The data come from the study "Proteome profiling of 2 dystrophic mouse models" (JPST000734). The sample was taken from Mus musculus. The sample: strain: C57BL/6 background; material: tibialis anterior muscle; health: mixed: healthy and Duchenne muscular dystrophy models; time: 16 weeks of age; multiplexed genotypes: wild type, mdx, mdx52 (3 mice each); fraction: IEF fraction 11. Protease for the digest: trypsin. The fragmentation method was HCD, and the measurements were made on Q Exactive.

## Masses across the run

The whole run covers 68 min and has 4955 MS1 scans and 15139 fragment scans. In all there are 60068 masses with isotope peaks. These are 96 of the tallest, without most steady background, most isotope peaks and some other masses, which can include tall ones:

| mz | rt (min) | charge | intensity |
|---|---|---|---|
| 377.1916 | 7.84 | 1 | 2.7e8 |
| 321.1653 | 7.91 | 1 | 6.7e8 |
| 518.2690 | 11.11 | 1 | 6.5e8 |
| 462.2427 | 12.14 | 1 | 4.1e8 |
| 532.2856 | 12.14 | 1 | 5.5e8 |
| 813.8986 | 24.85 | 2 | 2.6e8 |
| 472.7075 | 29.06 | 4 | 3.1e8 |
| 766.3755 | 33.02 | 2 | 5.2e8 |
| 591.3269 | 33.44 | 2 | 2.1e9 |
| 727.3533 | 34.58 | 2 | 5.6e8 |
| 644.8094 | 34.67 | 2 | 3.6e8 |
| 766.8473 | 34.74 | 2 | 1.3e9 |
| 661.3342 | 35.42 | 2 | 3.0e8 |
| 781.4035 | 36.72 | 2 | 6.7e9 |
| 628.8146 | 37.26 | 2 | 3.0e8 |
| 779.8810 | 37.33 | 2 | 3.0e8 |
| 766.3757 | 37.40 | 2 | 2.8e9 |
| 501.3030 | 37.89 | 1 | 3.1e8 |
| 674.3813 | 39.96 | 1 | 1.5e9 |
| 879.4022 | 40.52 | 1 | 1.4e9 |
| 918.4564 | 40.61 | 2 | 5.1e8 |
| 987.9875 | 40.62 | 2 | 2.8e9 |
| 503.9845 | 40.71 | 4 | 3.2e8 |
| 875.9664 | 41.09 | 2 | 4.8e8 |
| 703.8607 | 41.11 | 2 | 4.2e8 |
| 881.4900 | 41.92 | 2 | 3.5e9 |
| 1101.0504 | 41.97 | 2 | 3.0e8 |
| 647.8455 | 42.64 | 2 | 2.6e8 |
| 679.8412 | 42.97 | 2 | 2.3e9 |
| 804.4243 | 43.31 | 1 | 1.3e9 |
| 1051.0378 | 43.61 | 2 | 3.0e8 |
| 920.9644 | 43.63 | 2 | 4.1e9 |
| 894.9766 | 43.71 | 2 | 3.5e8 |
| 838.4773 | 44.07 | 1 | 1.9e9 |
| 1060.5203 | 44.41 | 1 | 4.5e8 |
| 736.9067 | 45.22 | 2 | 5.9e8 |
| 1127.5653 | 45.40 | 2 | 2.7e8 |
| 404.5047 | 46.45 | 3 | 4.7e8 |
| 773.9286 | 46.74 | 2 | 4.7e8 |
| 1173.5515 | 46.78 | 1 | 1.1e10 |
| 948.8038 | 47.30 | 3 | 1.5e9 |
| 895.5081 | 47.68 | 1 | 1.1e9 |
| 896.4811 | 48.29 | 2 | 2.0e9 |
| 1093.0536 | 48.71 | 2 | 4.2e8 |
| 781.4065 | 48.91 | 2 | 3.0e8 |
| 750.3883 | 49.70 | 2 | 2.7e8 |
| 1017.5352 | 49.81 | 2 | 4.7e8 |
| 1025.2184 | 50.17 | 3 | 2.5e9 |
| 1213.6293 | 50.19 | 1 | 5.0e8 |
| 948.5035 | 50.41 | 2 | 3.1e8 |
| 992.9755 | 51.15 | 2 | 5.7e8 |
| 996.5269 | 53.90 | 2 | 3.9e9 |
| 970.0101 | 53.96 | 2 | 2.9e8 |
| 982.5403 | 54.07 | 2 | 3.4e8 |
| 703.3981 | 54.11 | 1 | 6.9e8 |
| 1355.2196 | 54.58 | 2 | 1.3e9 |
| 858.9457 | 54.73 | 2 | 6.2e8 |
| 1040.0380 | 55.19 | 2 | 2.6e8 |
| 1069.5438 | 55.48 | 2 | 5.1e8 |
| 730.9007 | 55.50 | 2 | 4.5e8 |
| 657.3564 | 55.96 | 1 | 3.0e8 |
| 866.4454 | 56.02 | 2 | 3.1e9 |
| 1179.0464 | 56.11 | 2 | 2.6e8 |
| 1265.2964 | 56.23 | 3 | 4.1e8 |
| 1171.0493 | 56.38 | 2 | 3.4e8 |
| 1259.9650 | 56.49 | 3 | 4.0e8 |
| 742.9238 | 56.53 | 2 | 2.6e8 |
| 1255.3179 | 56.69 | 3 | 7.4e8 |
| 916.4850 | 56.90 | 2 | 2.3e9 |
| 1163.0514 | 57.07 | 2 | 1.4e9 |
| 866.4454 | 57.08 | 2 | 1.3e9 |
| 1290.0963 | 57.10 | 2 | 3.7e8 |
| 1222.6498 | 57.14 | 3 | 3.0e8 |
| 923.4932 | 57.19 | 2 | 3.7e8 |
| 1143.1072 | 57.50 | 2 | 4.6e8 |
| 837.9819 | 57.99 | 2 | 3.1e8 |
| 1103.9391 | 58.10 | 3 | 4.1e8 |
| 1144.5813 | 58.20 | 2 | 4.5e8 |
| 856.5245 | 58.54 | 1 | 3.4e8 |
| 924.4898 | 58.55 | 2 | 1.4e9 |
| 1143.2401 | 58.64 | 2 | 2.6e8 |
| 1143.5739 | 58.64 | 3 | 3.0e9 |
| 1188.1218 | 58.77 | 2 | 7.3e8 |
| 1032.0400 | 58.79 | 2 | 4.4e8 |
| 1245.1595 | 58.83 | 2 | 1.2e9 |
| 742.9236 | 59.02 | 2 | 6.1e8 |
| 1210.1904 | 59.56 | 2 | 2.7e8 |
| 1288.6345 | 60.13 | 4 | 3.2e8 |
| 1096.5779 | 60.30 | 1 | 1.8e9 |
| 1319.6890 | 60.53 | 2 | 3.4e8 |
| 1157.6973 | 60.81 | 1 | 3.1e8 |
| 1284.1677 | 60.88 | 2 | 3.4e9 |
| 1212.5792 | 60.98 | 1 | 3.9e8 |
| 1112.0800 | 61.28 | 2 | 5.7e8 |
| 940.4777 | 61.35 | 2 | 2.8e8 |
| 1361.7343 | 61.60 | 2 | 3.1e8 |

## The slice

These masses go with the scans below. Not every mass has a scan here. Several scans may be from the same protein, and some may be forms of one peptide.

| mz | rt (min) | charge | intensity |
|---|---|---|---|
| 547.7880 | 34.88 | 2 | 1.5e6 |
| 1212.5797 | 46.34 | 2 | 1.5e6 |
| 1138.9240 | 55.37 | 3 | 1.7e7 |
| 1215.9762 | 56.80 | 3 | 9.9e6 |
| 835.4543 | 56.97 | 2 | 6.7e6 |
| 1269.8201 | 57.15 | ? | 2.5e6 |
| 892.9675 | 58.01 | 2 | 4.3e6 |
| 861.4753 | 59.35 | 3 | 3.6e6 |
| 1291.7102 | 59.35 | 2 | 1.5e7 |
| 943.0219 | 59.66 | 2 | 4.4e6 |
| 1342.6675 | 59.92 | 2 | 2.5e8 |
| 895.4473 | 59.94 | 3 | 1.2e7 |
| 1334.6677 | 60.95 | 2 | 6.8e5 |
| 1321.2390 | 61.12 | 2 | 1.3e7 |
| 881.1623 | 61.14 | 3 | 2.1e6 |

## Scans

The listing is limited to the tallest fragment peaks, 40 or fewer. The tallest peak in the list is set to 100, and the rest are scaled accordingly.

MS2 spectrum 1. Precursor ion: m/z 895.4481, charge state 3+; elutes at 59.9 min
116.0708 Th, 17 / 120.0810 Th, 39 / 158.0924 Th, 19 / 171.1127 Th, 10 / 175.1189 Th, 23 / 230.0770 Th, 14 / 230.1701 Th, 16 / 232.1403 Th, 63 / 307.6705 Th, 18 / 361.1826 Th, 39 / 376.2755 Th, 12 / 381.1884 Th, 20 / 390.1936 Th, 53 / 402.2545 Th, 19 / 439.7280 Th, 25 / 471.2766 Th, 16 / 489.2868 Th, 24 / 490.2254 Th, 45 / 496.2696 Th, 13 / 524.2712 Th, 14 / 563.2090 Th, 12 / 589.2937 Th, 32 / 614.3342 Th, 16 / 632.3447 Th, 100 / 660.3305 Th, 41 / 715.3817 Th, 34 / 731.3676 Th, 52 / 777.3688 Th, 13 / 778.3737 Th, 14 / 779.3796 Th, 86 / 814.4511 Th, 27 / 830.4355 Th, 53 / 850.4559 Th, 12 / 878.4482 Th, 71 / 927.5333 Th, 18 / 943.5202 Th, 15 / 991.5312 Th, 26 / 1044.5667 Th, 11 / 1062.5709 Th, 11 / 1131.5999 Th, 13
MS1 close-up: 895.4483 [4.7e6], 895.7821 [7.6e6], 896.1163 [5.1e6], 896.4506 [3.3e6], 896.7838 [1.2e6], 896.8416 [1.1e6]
Explained peaks:
ion	m/z
y1 +R	175.1189
y2 +G	232.1403
y3 +E	361.1826
y4 +E	490.2254
y5 +V	589.2937
y6 +A	660.3305
y7 +A	731.3676
y8 +V	830.4355
y9 +I	943.5202
y10 +T	1044.5667
y11 +S	1131.5999
b2 +[+229.1629]-TA	402.2545
b3 +S	489.2868
b4 +E[+14.0157]	632.3447
b5 +M[+15.9949]	779.3796
b6 +V	878.4482
b7 +L	991.5312
b8 +A	1062.5709
y1-NH3	158.0924
b3-H2O	471.2766
b4-H2O	614.3342
b5-CH4SO	715.3817
b6-CH4SO	814.4511
b7-CH4SO	927.5333
a6	850.4559
internal VA	171.1127
internal DN	230.0770
imm(F)	120.0810
whole tag	230.1701
Rank 1: [+229.1629]-TASE[+14.0157]M[+15.9949]VLADDNFSTIVAAVEEGR
Probability correct: 0.90
Competing matches: none
Protein: Sarcoplasmic/endoplasmic reticulum calcium ATPase 1 (Atp2a1, Q8R429) (or a close relative)

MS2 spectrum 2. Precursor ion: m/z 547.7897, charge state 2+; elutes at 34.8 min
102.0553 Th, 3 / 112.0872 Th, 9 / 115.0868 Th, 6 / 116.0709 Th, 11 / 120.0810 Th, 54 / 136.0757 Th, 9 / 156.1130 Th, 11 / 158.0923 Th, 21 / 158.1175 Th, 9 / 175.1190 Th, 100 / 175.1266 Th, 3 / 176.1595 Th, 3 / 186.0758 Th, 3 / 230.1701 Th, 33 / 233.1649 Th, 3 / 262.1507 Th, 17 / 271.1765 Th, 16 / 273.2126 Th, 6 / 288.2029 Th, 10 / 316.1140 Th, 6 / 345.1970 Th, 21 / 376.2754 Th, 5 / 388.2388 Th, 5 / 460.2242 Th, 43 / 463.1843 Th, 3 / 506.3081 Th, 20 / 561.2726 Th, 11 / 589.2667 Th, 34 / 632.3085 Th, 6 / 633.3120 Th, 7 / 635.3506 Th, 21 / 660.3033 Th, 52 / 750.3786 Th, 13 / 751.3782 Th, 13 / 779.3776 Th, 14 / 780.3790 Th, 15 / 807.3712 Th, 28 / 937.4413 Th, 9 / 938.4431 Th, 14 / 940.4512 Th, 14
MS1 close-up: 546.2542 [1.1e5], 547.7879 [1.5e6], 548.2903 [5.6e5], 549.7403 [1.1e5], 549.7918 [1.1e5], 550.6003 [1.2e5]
Explained peaks:
ion	m/z
y1 +R	175.1190
y2 +I	288.2029
y4 +AF	506.3081
y5 +E	635.3506
y6 +D	750.3786
b1 +[+229.1629]-D	345.1970
b2 +D	460.2242
b3 +E	589.2667
b4 +A	660.3033
b5 +F	807.3712
y1-NH3	158.0923
y2-NH3	271.1765
a3	561.2726
a4	632.3085
a5	779.3776
internal DEA	316.1140
internal DEAF	463.1843
imm(E)	102.0553
imm(R-NH3)	112.0872
imm(F)	120.0810
whole tag	230.1701
Rank 1: [+229.1629]-DDEAFIR
Probability correct: 0.99
Competing matches: none
Protein: Glycogen phosphorylase, muscle form (Pygm, Q9WUB3) (or a close relative)

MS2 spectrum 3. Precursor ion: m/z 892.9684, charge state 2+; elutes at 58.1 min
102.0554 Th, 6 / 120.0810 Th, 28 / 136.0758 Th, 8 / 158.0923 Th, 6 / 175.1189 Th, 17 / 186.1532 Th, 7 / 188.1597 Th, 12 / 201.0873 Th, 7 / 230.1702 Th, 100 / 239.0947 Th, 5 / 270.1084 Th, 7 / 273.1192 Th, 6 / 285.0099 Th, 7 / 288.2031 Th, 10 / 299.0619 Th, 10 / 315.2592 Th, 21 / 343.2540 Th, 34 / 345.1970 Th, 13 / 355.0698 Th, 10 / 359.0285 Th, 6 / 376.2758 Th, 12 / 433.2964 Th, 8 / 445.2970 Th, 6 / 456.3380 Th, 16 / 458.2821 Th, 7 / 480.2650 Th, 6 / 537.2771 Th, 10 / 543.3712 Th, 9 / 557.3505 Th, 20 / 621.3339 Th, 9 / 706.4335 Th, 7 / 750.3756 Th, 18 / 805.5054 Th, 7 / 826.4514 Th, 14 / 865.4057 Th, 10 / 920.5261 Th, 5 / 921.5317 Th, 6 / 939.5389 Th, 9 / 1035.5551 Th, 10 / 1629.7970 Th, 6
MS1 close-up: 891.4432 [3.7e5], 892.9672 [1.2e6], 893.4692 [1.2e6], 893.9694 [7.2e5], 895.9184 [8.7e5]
Explained peaks:
ion	m/z
y5	621.3339
y6 +E	750.3756
y7 +D	865.4057
b1 +[+229.1629]-L	343.2540
b2 +L	456.3380
b3 +S	543.3712
b4 +Y	706.4335
b5 +V	805.5054
b6 +D	920.5261
b7 +D	1035.5551
b12^2	826.4514
y2-NH3	273.1192
a1	315.2592
imm(E)	102.0554
imm(F)	120.0810
imm(Y)	136.0758
whole tag	230.1702
b6 iso1	921.5317
Rank 1: [+229.1629]-LLSYVDDEAFIRD
Probability correct: 0.99
Competing matches: none
Protein: Glycogen phosphorylase, muscle form (Pygm, Q9WUB3)

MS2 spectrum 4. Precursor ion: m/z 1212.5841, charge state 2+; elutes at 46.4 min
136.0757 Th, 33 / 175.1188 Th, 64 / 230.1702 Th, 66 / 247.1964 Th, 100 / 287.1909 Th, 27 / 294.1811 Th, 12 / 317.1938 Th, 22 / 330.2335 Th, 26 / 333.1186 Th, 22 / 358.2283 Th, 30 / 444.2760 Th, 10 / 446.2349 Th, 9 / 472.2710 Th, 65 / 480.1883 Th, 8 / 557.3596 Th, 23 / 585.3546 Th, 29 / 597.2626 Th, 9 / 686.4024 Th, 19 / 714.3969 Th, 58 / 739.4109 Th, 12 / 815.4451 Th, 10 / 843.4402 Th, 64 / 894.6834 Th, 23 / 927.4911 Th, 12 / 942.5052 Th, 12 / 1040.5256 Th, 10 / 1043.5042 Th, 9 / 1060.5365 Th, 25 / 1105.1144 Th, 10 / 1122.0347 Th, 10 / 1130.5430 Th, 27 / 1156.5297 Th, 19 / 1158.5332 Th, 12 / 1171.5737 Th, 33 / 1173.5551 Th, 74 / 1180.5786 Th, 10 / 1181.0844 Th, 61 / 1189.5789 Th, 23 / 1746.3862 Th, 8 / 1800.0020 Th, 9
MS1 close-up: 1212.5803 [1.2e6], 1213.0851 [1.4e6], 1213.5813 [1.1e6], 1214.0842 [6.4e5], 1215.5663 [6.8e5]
Explained peaks:
ion	m/z
y1 +R	175.1188
y3 +AA	317.1938
y4 +E	446.2349
b1 +[+229.1629]-G	287.1909
b2 +A	358.2283
b3 +N	472.2710
b4 +L	585.3546
b5 +E	714.3969
b6 +E	843.4402
b7 +V	942.5052
b9 +ND	1171.5737
y7-CH4SO	739.4109
y10-CH4SO	1060.5365
y11-CH4SO	1189.5789
a2	330.2335
a3	444.2760
a4	557.3596
a5	686.4024
a6	815.4451
precursor-CH4SO^2	1180.5786
imm(Y)	136.0757
whole tag	230.1702
Rank 1: [+229.1629]-GANLEEVNDEGYTPLM[+15.9949]EAAR
Probability correct: 0.99
Competing matches: none
Protein: Ankyrin repeat and KH domain containing 1 (Ankhd1, E9PUR0)

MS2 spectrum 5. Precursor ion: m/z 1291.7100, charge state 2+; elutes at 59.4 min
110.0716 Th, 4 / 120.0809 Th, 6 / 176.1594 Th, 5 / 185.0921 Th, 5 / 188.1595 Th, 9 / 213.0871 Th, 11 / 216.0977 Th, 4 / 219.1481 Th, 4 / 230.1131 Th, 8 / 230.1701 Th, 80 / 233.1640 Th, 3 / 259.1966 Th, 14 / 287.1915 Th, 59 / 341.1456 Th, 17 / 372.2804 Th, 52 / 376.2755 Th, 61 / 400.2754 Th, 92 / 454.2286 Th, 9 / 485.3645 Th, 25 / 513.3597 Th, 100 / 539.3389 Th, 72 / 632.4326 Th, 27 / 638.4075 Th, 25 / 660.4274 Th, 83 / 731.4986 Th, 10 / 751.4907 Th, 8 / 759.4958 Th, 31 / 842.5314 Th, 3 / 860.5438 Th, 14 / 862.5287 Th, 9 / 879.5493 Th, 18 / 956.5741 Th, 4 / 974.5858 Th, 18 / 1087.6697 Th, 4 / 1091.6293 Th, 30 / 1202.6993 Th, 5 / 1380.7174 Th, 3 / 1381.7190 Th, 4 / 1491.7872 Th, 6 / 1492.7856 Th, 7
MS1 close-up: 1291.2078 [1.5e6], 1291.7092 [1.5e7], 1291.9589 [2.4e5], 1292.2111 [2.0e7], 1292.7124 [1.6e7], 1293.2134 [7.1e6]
Explained peaks:
ion	m/z
y1 +K[+229.1629]	376.2755
y2 +Y	539.3389
y3 +V	638.4075
y4 +L	751.4907
y5 +Q	879.5493
y7 +PD	1091.6293
y10 +SSD	1380.7174
b1 +[+229.1629]-G	287.1915
b2 +L	400.2754
b3 +L	513.3597
b4 +F	660.4274
b5 +V	759.4958
b6 +T	860.5438
b7 +N	974.5858
b8 +I	1087.6697
b9 +D	1202.6993
b12 +SSD	1491.7872
y5-NH3	862.5287
b6-H2O	842.5314
b7-H2O	956.5741
a1	259.1966
a2	372.2804
a3	485.3645
a4	632.4326
a5	731.4986
internal DP-CO	185.0921
internal DP	213.0871
internal TN	216.0977
internal PDQ	341.1456
internal PDQL	454.2286
imm(F)	120.0809
whole tag	230.1701
y10 iso1	1381.7190
b12 iso1	1492.7856
Rank 1: [+229.1629]-GLLFVTNIDSSDPDQLVYK[+229.1629]
Probability correct: 0.99
Competing matches: none
Protein: Integrin alpha-7 (Itga7, Q61738)

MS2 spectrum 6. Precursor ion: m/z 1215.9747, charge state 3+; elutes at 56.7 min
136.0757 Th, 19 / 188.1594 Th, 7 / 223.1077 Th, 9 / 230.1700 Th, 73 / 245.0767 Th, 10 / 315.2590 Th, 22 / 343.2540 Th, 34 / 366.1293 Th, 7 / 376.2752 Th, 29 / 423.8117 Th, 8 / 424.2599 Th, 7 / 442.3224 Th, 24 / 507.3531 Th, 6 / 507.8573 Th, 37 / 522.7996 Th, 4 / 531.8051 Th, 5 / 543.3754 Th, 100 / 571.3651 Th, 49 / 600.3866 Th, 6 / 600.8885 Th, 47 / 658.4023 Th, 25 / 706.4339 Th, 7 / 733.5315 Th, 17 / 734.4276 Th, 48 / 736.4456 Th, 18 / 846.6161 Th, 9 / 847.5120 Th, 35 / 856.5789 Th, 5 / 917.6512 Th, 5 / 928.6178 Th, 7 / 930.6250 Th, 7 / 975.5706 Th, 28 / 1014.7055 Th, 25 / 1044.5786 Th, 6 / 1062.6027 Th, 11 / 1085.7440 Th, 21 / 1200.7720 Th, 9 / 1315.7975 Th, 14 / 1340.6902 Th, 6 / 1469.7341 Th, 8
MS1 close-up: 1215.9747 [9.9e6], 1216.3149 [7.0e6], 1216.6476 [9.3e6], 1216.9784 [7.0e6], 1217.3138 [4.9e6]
Explained peaks:
ion	m/z
y1 +K[+229.1629]	376.2752
y2 +K[+229.1629]	733.5315
y3 +L	846.6161
y3^2	423.8117
y4 +A	917.6512
y5 +P	1014.7055
y5^2	507.8573
y6 +A	1085.7440
y6^2	543.3754
y7 +D	1200.7720
y7^2	600.8885
y8 +N[+0.9840]	1315.7975
y8^2	658.4023
y10^2 +GV	736.4456
b1 +[+229.1629]-I	343.2540
b2 +V	442.3224
b3 +E	571.3651
b4 +Y	734.4276
b5 +L	847.5120
b6 +Q	975.5706
b7 +S	1062.6027
b9 +YD	1340.6902
b10 +E	1469.7341
a1	315.2590
a4	706.4339
internal DE	245.0767
internal SYD	366.1293
imm(Y)	136.0757
whole tag	230.1700
Rank 1: [+229.1629]-IVEYLQSYDEITAM[+15.9949]TGDGVN[+0.9840]DAPALK[+229.1629]K[+229.1629]
Probability correct: 0.99
Competing matches: none
Protein: Sarcoplasmic/endoplasmic reticulum calcium ATPase 1 (Atp2a1, Q8R429)

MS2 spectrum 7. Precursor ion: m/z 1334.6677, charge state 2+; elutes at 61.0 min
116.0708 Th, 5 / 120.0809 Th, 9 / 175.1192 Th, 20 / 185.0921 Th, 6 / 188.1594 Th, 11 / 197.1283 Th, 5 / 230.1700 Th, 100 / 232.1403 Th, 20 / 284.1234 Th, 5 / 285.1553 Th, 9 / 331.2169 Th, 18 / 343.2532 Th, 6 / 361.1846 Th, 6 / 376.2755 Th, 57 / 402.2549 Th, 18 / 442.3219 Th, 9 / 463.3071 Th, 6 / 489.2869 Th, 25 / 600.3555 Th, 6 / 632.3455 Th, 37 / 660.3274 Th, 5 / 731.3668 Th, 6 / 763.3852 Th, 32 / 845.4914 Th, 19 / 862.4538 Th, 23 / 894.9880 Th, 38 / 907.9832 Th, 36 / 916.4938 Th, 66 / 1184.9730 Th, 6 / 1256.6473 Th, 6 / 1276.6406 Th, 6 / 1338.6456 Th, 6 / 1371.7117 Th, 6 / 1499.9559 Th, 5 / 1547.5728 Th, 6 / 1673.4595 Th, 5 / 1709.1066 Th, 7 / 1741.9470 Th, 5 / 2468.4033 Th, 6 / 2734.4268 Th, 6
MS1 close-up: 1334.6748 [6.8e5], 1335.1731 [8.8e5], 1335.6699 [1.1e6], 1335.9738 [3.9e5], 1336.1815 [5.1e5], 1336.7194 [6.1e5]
Compared with scan 1, this peptide measures about 16.00 Da lighter. The peaks in common include scan 1's b2, b3, b4, y1, y2, y3, y6 and y7. Shifted by that mass: that scan's b5 to 763.3852, b6 to 862.4538.
Explained peaks:
ion	m/z
y1 +R	175.1192
y2 +G	232.1403
y3 +E	361.1846
y6 +AVE	660.3274
y7 +A	731.3668
b1 +[+229.1629]-T	331.2169
b2 +A	402.2549
b3 +S	489.2869
b4 +E[+14.0157]	632.3455
b5 +M	763.3852
b6 +V	862.4538
imm(F)	120.0809
whole tag	230.1700
Rank 1: [+229.1629]-TASE[+14.0157]MVLADDNFSTIVAAVEEGR
Probability correct: 0.90
Competing matches: none
Protein: Sarcoplasmic/endoplasmic reticulum calcium ATPase 1 (Atp2a1, Q8R429) (or a close relative)

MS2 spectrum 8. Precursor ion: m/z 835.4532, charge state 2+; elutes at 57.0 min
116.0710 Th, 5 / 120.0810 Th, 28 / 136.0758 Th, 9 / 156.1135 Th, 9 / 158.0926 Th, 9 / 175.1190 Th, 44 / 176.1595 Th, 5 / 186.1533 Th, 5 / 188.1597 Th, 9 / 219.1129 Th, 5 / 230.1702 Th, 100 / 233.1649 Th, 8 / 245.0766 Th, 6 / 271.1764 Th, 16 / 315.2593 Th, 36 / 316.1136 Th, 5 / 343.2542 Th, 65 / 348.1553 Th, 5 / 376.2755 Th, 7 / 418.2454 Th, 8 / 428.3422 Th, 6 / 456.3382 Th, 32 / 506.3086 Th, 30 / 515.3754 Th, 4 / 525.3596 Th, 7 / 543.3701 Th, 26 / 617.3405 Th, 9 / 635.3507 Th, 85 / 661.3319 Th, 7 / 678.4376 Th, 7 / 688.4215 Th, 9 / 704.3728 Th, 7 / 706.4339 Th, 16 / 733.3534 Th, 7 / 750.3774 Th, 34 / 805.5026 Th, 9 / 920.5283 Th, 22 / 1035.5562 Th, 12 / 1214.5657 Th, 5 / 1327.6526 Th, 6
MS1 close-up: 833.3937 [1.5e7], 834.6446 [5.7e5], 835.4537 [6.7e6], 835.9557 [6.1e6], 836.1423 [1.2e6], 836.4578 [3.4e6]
Compared with scan 3, this peptide measures about 115.03 Da lighter. Recurring here: that scan's b1, b2, b3, b4, b5, b6 and b7. Moved by the same mass: scan 3's y5 to 506.3086 (y4 here), y6 to 635.3507 (y5 here), y7 to 750.3774 (y6 here).
Explained peaks:
ion	m/z
y1 +R	175.1190
y4 +AFI	506.3086
y5 +E	635.3507
y6 +D	750.3774
y10	1214.5657
y11 +L	1327.6526
b1 +[+229.1629]-L	343.2542
b2 +L	456.3382
b3 +S	543.3701
b4 +Y	706.4339
b5 +V	805.5026
b6 +D	920.5283
b7 +D	1035.5562
y1-NH3	158.0926
y2-NH3	271.1764
y3-NH3	418.2454
y5-H2O	617.3405
y6-NH3	733.3534
b3-H2O	525.3596
b4-H2O	688.4215
a1	315.2593
a2	428.3422
a3	515.3754
a4	678.4376
internal AF	219.1129
internal DE	245.0766
internal DEA	316.1136
internal EAF	348.1553
imm(F)	120.0810
imm(Y)	136.0758
whole tag	230.1702
Rank 1: [+229.1629]-LLSYVDDEAFIR
Probability correct: 0.99
Competing matches: none
Protein: Glycogen phosphorylase, muscle form (Pygm, Q9WUB3)

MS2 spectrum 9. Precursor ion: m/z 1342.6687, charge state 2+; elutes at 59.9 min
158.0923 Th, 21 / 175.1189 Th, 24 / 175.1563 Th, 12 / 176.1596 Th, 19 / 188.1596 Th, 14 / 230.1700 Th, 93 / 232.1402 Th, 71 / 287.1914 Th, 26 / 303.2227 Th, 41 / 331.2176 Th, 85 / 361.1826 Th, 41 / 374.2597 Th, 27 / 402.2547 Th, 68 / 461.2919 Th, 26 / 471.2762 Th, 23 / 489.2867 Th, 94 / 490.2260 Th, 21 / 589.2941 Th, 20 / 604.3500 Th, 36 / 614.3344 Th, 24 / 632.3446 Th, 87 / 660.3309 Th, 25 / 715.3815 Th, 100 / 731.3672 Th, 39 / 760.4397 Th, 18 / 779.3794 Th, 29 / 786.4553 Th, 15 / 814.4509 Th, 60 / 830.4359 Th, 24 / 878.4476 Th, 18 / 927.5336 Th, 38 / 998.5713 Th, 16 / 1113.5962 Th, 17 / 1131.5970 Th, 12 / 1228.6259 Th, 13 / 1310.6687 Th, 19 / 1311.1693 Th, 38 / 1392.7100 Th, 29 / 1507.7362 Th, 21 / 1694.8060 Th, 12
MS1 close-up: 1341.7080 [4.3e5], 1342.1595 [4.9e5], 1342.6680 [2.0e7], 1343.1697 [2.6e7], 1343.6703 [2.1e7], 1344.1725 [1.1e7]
The same neutral mass as scan 1, at another charge and at about the same time. Recurring here: scan 1's y2, y3, y4, y5, y6, y7, y8 and y11.
Explained peaks:
ion	m/z
y1 +R	175.1189
y2 +G	232.1402
y3 +E	361.1826
y4 +E	490.2260
y5 +V	589.2941
y6 +A	660.3309
y7 +A	731.3672
y8 +V	830.4359
y11 +STI	1131.5970
y13 +NF	1392.7100
y14 +D	1507.7362
b1 +[+229.1629]-T	331.2176
b2 +A	402.2547
b3 +S	489.2867
b4 +E[+14.0157]	632.3446
b5 +M[+15.9949]	779.3794
b6 +V	878.4476
y1-NH3	158.0923
y11-H2O	1113.5962
b3-H2O	471.2762
b4-H2O	614.3344
b5-CH4SO	715.3815
b6-CH4SO	814.4509
b7-CH4SO	927.5336
b8-CH4SO	998.5713
b10-CH4SO	1228.6259
a1	303.2227
a2	374.2597
a3	461.2919
a4	604.3500
precursor-CH4SO^2	1310.6687
whole tag	230.1700
precursor-CH4SO^2 iso1	1311.1693
Rank 1: [+229.1629]-TASE[+14.0157]M[+15.9949]VLADDNFSTIVAAVEEGR
Probability correct: 0.90
Competing matches: none
Protein: Sarcoplasmic/endoplasmic reticulum calcium ATPase 1 (Atp2a1, Q8R429) (or a close relative)

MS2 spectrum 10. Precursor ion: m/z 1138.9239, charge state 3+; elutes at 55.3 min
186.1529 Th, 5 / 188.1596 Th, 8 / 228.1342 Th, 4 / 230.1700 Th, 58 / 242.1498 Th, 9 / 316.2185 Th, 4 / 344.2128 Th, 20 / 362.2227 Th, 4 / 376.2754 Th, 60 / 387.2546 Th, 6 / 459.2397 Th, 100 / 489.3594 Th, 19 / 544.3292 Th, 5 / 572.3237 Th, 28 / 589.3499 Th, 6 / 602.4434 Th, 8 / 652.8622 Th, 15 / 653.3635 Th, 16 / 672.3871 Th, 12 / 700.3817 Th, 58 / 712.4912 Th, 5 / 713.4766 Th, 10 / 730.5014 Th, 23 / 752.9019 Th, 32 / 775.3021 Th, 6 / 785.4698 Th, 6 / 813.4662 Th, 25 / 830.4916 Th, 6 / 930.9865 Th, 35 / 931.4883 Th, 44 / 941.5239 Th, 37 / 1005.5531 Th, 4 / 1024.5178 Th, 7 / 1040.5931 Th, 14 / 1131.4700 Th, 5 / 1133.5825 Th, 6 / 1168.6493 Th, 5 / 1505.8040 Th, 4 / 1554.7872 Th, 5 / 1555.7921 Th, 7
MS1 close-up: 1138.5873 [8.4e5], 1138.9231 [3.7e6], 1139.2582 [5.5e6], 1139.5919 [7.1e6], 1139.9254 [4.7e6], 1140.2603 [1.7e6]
Explained peaks:
ion	m/z
y1 +K[+229.1629]	376.2754
y2 +I	489.3594
y3 +L	602.4434
y4 +Q	730.5014
y6 +C[+57.0215]D	1005.5531
y25^3	1024.5178
b1 +[+229.1629]-N	344.2128
b2 +D	459.2397
b3 +L	572.3237
b4 +Q	700.3817
b5 +L	813.4662
b6 +Q	941.5239
b7 +V	1040.5931
b8 +Q	1168.6493
y4-H2O	712.4912
y4-NH3	713.4766
a1	316.2185
a3	544.3292
a4	672.3871
a5	785.4698
internal QV	228.1342
internal LQ	242.1498
whole tag	230.1700
Rank 1: [+229.1629]-NDLQLQVQAEAEGLADAEERC[+57.0215]DQLIK[+229.1629]
Probability correct: 0.99
Competing matches: none
Protein: Myosin-2 (Myh2, G3UW82)

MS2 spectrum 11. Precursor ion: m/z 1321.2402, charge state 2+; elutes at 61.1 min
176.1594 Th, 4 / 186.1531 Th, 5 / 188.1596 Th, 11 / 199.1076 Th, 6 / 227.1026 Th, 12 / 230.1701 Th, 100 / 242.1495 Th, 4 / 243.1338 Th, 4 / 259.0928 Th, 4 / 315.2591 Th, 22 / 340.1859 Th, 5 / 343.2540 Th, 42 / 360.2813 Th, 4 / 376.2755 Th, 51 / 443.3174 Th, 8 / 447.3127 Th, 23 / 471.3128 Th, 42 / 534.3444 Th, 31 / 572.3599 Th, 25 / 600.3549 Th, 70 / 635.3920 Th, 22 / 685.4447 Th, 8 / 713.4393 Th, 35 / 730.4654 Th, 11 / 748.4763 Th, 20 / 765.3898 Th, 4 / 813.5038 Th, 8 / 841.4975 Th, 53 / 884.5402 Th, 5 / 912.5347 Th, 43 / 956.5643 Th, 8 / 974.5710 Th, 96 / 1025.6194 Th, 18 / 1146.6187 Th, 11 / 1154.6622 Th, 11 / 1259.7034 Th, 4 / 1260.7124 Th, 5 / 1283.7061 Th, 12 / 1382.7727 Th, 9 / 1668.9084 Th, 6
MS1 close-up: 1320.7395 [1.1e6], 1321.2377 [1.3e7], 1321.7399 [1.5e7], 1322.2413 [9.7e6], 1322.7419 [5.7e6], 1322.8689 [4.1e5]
Explained peaks:
ion	m/z
y1 +K[+229.1629]	376.2755
y2 +A	447.3127
y3 +S	534.3444
y4 +T	635.3920
y5 +L	748.4763
y7 +PE	974.5710
y9 +GD	1146.6187
y10 +L	1259.7034
b1 +[+229.1629]-L	343.2540
b2 +Q	471.3128
b3 +E	600.3549
b4 +L	713.4393
b5 +Q	841.4975
b6 +A	912.5347
b7 +L	1025.6194
b8 +E	1154.6622
b9 +E	1283.7061
b10 +V	1382.7727
y5-H2O	730.4654
y7-H2O	956.5643
a1	315.2591
a2	443.3174
a3	572.3599
a4	685.4447
a5	813.5038
a6	884.5402
internal PE-CO	199.1076
internal PE	227.1026
internal LQ	242.1495
internal EL	243.1338
internal EE	259.0928
internal PEL	340.1859
whole tag	230.1701
y10 iso1	1260.7124
Rank 1: [+229.1629]-LQELQALEEVLGDPELTSAK[+229.1629]
Probability correct: 0.99
Competing matches: none
Protein: Connector enhancer of kinase suppressor of Ras 1 (Cnksr1, A2A9K7)

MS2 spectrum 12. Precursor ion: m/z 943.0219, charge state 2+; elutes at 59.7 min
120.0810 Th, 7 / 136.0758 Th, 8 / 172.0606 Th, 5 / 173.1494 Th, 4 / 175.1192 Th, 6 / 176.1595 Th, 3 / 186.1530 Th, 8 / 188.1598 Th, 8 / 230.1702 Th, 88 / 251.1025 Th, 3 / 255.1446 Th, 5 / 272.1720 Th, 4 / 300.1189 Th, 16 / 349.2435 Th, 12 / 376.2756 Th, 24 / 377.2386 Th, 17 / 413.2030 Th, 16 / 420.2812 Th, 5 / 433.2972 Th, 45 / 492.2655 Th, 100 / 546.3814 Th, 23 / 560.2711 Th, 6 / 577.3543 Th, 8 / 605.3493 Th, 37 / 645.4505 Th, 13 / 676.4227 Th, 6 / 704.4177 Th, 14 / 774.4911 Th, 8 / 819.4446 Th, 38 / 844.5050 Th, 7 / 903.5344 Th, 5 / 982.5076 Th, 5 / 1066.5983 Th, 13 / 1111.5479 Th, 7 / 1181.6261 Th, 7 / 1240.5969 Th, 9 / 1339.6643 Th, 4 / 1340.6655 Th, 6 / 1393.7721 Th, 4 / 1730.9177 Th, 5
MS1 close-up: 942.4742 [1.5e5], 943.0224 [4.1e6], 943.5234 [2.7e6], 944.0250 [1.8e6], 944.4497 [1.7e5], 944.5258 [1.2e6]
Explained peaks:
ion	m/z
y1 +K[+229.1629]	376.2756
y2 +G	433.2972
y3 +L	546.3814
y4 +V	645.4505
y5 +E	774.4911
y6 +E	903.5344
y7 +Y	1066.5983
y8 +D	1181.6261
y10 +LV	1393.7721
b1 +[+229.1629]-F	377.2386
b2 +D	492.2655
b3 +L	605.3493
b4 +V	704.4177
b5 +D	819.4446
b6 +Y	982.5076
b7 +E	1111.5479
b8 +E	1240.5969
b9 +V	1339.6643
a1	349.2435
a3	577.3543
a4	676.4227
imm(F)	120.0810
imm(Y)	136.0758
whole tag	230.1702
b9 iso1	1340.6655
Rank 1: [+229.1629]-FDLVDYEEVLGK[+229.1629]
Probability correct: 0.99
Competing matches: none
Protein: Isoform 2 of Aspartyl/asparaginyl beta-hydroxylase (Asph, Q8BSY0-2) (or a close relative)

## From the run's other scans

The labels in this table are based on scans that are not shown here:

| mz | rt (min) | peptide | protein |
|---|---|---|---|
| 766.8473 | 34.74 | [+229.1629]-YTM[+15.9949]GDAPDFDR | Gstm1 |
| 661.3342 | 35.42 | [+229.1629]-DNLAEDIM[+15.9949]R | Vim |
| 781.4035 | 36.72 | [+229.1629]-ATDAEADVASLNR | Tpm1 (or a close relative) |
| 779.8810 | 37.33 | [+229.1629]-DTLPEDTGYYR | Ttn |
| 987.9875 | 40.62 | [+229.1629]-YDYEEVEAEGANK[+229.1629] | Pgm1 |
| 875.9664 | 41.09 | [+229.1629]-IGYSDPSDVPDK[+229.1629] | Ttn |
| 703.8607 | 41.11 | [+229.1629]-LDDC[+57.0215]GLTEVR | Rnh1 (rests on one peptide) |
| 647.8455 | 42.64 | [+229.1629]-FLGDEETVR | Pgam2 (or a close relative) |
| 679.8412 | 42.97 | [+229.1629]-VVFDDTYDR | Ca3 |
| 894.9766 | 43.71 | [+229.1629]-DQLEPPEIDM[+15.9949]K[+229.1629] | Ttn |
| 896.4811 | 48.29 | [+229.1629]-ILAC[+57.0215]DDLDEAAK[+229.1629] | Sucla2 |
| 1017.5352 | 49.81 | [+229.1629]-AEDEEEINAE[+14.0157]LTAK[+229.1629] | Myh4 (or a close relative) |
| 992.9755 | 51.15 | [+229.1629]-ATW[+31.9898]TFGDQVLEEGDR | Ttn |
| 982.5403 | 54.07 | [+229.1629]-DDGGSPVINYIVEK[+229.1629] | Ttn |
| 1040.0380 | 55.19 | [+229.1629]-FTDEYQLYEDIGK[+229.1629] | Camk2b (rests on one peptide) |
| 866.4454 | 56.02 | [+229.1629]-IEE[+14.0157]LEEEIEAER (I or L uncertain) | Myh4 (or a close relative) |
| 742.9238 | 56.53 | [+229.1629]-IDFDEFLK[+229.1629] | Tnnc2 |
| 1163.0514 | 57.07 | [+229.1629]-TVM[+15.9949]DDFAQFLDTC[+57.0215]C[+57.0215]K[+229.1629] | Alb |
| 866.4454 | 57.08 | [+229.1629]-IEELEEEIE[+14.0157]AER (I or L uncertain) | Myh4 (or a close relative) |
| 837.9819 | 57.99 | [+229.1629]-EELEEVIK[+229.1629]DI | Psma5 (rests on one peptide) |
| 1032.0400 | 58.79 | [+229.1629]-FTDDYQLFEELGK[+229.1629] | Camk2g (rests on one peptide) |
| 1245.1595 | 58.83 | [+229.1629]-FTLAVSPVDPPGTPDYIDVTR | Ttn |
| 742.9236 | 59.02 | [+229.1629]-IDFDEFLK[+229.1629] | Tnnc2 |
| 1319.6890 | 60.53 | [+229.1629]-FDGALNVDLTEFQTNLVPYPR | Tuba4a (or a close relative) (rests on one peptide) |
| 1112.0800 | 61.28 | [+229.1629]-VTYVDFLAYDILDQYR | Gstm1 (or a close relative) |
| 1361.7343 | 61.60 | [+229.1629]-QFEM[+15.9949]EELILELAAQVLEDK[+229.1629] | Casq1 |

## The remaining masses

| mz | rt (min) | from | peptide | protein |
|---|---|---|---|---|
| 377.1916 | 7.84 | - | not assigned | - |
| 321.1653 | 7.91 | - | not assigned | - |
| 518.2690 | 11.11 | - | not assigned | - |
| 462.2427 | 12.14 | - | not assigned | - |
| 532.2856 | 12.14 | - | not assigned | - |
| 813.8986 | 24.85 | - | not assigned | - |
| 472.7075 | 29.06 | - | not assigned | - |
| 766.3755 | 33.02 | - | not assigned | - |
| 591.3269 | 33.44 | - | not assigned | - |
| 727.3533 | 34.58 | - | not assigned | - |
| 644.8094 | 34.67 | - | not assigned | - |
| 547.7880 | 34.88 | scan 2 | [+229.1629]-DDEAFIR | Pygm (or a close relative) |
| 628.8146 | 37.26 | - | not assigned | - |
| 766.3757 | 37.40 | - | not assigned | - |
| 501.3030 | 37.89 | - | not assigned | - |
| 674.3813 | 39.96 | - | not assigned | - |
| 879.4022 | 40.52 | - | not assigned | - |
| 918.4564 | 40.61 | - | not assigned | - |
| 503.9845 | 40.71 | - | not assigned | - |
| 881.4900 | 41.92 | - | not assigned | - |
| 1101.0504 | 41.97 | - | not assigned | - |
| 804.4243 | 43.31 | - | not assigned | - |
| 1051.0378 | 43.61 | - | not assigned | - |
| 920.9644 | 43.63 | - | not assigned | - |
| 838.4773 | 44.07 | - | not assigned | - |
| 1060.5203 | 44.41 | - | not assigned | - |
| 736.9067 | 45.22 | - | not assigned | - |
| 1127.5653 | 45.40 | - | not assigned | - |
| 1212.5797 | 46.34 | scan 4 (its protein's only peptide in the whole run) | [+229.1629]-GANLEEVNDEGYTPLM[+15.9949]EAAR | Ankhd1 (rests on one peptide) |
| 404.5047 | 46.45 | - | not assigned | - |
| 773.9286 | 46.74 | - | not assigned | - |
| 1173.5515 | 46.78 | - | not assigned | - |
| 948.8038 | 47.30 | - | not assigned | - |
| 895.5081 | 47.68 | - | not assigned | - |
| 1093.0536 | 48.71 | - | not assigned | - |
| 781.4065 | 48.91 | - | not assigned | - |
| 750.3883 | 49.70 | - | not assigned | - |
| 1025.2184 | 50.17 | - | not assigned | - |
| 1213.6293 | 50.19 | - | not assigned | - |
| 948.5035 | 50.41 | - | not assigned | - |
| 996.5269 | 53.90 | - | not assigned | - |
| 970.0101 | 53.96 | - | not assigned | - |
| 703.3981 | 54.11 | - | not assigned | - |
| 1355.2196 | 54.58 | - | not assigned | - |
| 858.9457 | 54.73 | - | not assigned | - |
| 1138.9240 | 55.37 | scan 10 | [+229.1629]-NDLQLQVQAEAEGLADAEERC[+57.0215]DQLIK[+229.1629] | Myh2 |
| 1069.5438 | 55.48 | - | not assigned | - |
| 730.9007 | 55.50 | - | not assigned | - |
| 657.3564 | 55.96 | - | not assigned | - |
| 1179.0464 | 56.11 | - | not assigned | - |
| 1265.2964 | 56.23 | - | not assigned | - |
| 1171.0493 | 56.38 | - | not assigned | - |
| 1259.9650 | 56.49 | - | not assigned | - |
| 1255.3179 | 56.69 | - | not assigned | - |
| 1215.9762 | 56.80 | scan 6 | [+229.1629]-IVEYLQSYDEITAM[+15.9949]TGDGVN[+0.9840]DAPALK[+229.1629]K[+229.1629] | Atp2a1 |
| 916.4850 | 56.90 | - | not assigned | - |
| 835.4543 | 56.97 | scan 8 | [+229.1629]-LLSYVDDEAFIR | Pygm |
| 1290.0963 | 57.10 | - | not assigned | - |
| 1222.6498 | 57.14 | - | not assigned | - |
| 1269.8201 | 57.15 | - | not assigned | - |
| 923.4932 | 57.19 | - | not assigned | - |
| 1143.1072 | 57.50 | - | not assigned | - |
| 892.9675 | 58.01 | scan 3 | [+229.1629]-LLSYVDDEAFIRD | Pygm |
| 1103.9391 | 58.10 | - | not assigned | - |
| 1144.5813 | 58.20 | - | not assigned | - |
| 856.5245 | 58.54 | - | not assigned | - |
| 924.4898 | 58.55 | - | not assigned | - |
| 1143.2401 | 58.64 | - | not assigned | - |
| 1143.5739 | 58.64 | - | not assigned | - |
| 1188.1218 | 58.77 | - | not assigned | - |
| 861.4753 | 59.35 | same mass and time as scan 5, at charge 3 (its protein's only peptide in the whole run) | [+229.1629]-GLLFVTNIDSSDPDQLVYK[+229.1629] | Itga7 (rests on one peptide) |
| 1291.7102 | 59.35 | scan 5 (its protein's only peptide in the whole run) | [+229.1629]-GLLFVTNIDSSDPDQLVYK[+229.1629] | Itga7 (rests on one peptide) |
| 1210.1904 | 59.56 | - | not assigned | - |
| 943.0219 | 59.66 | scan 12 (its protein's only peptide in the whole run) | [+229.1629]-FDLVDYEEVLGK[+229.1629] | Asph (or a close relative) (rests on one peptide) |
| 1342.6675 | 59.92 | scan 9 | [+229.1629]-TASE[+14.0157]M[+15.9949]VLADDNFSTIVAAVEEGR | Atp2a1 (or a close relative) |
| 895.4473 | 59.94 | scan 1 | [+229.1629]-TASE[+14.0157]M[+15.9949]VLADDNFSTIVAAVEEGR | Atp2a1 (or a close relative) |
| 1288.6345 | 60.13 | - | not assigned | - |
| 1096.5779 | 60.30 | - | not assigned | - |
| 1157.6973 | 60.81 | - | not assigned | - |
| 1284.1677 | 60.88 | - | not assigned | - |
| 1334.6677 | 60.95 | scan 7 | [+229.1629]-TASE[+14.0157]MVLADDNFSTIVAAVEEGR | Atp2a1 (or a close relative) |
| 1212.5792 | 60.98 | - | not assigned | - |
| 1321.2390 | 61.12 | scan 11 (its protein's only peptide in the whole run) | [+229.1629]-LQELQALEEVLGDPELTSAK[+229.1629] | Cnksr1 (rests on one peptide) |
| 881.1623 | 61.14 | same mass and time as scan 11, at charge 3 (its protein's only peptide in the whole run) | [+229.1629]-LQELQALEEVLGDPELTSAK[+229.1629] | Cnksr1 (rests on one peptide) |
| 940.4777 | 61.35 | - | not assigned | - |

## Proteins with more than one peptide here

- Scans 1, 6, 7 and 9: 2 peptides of Sarcoplasmic/endoplasmic reticulum calcium ATPase 1 (Atp2a1, Q8R429). These scans cover residues 687-713 and 729-751 of its 994 residues. 1 of the peptides could also come from a close relative.
- Scans 2, 3 and 8: 3 peptides of Glycogen phosphorylase, muscle form (Pygm, Q9WUB3). These scans cover residues 522-534 of its 842 residues. 1 of the peptides could also come from a close relative.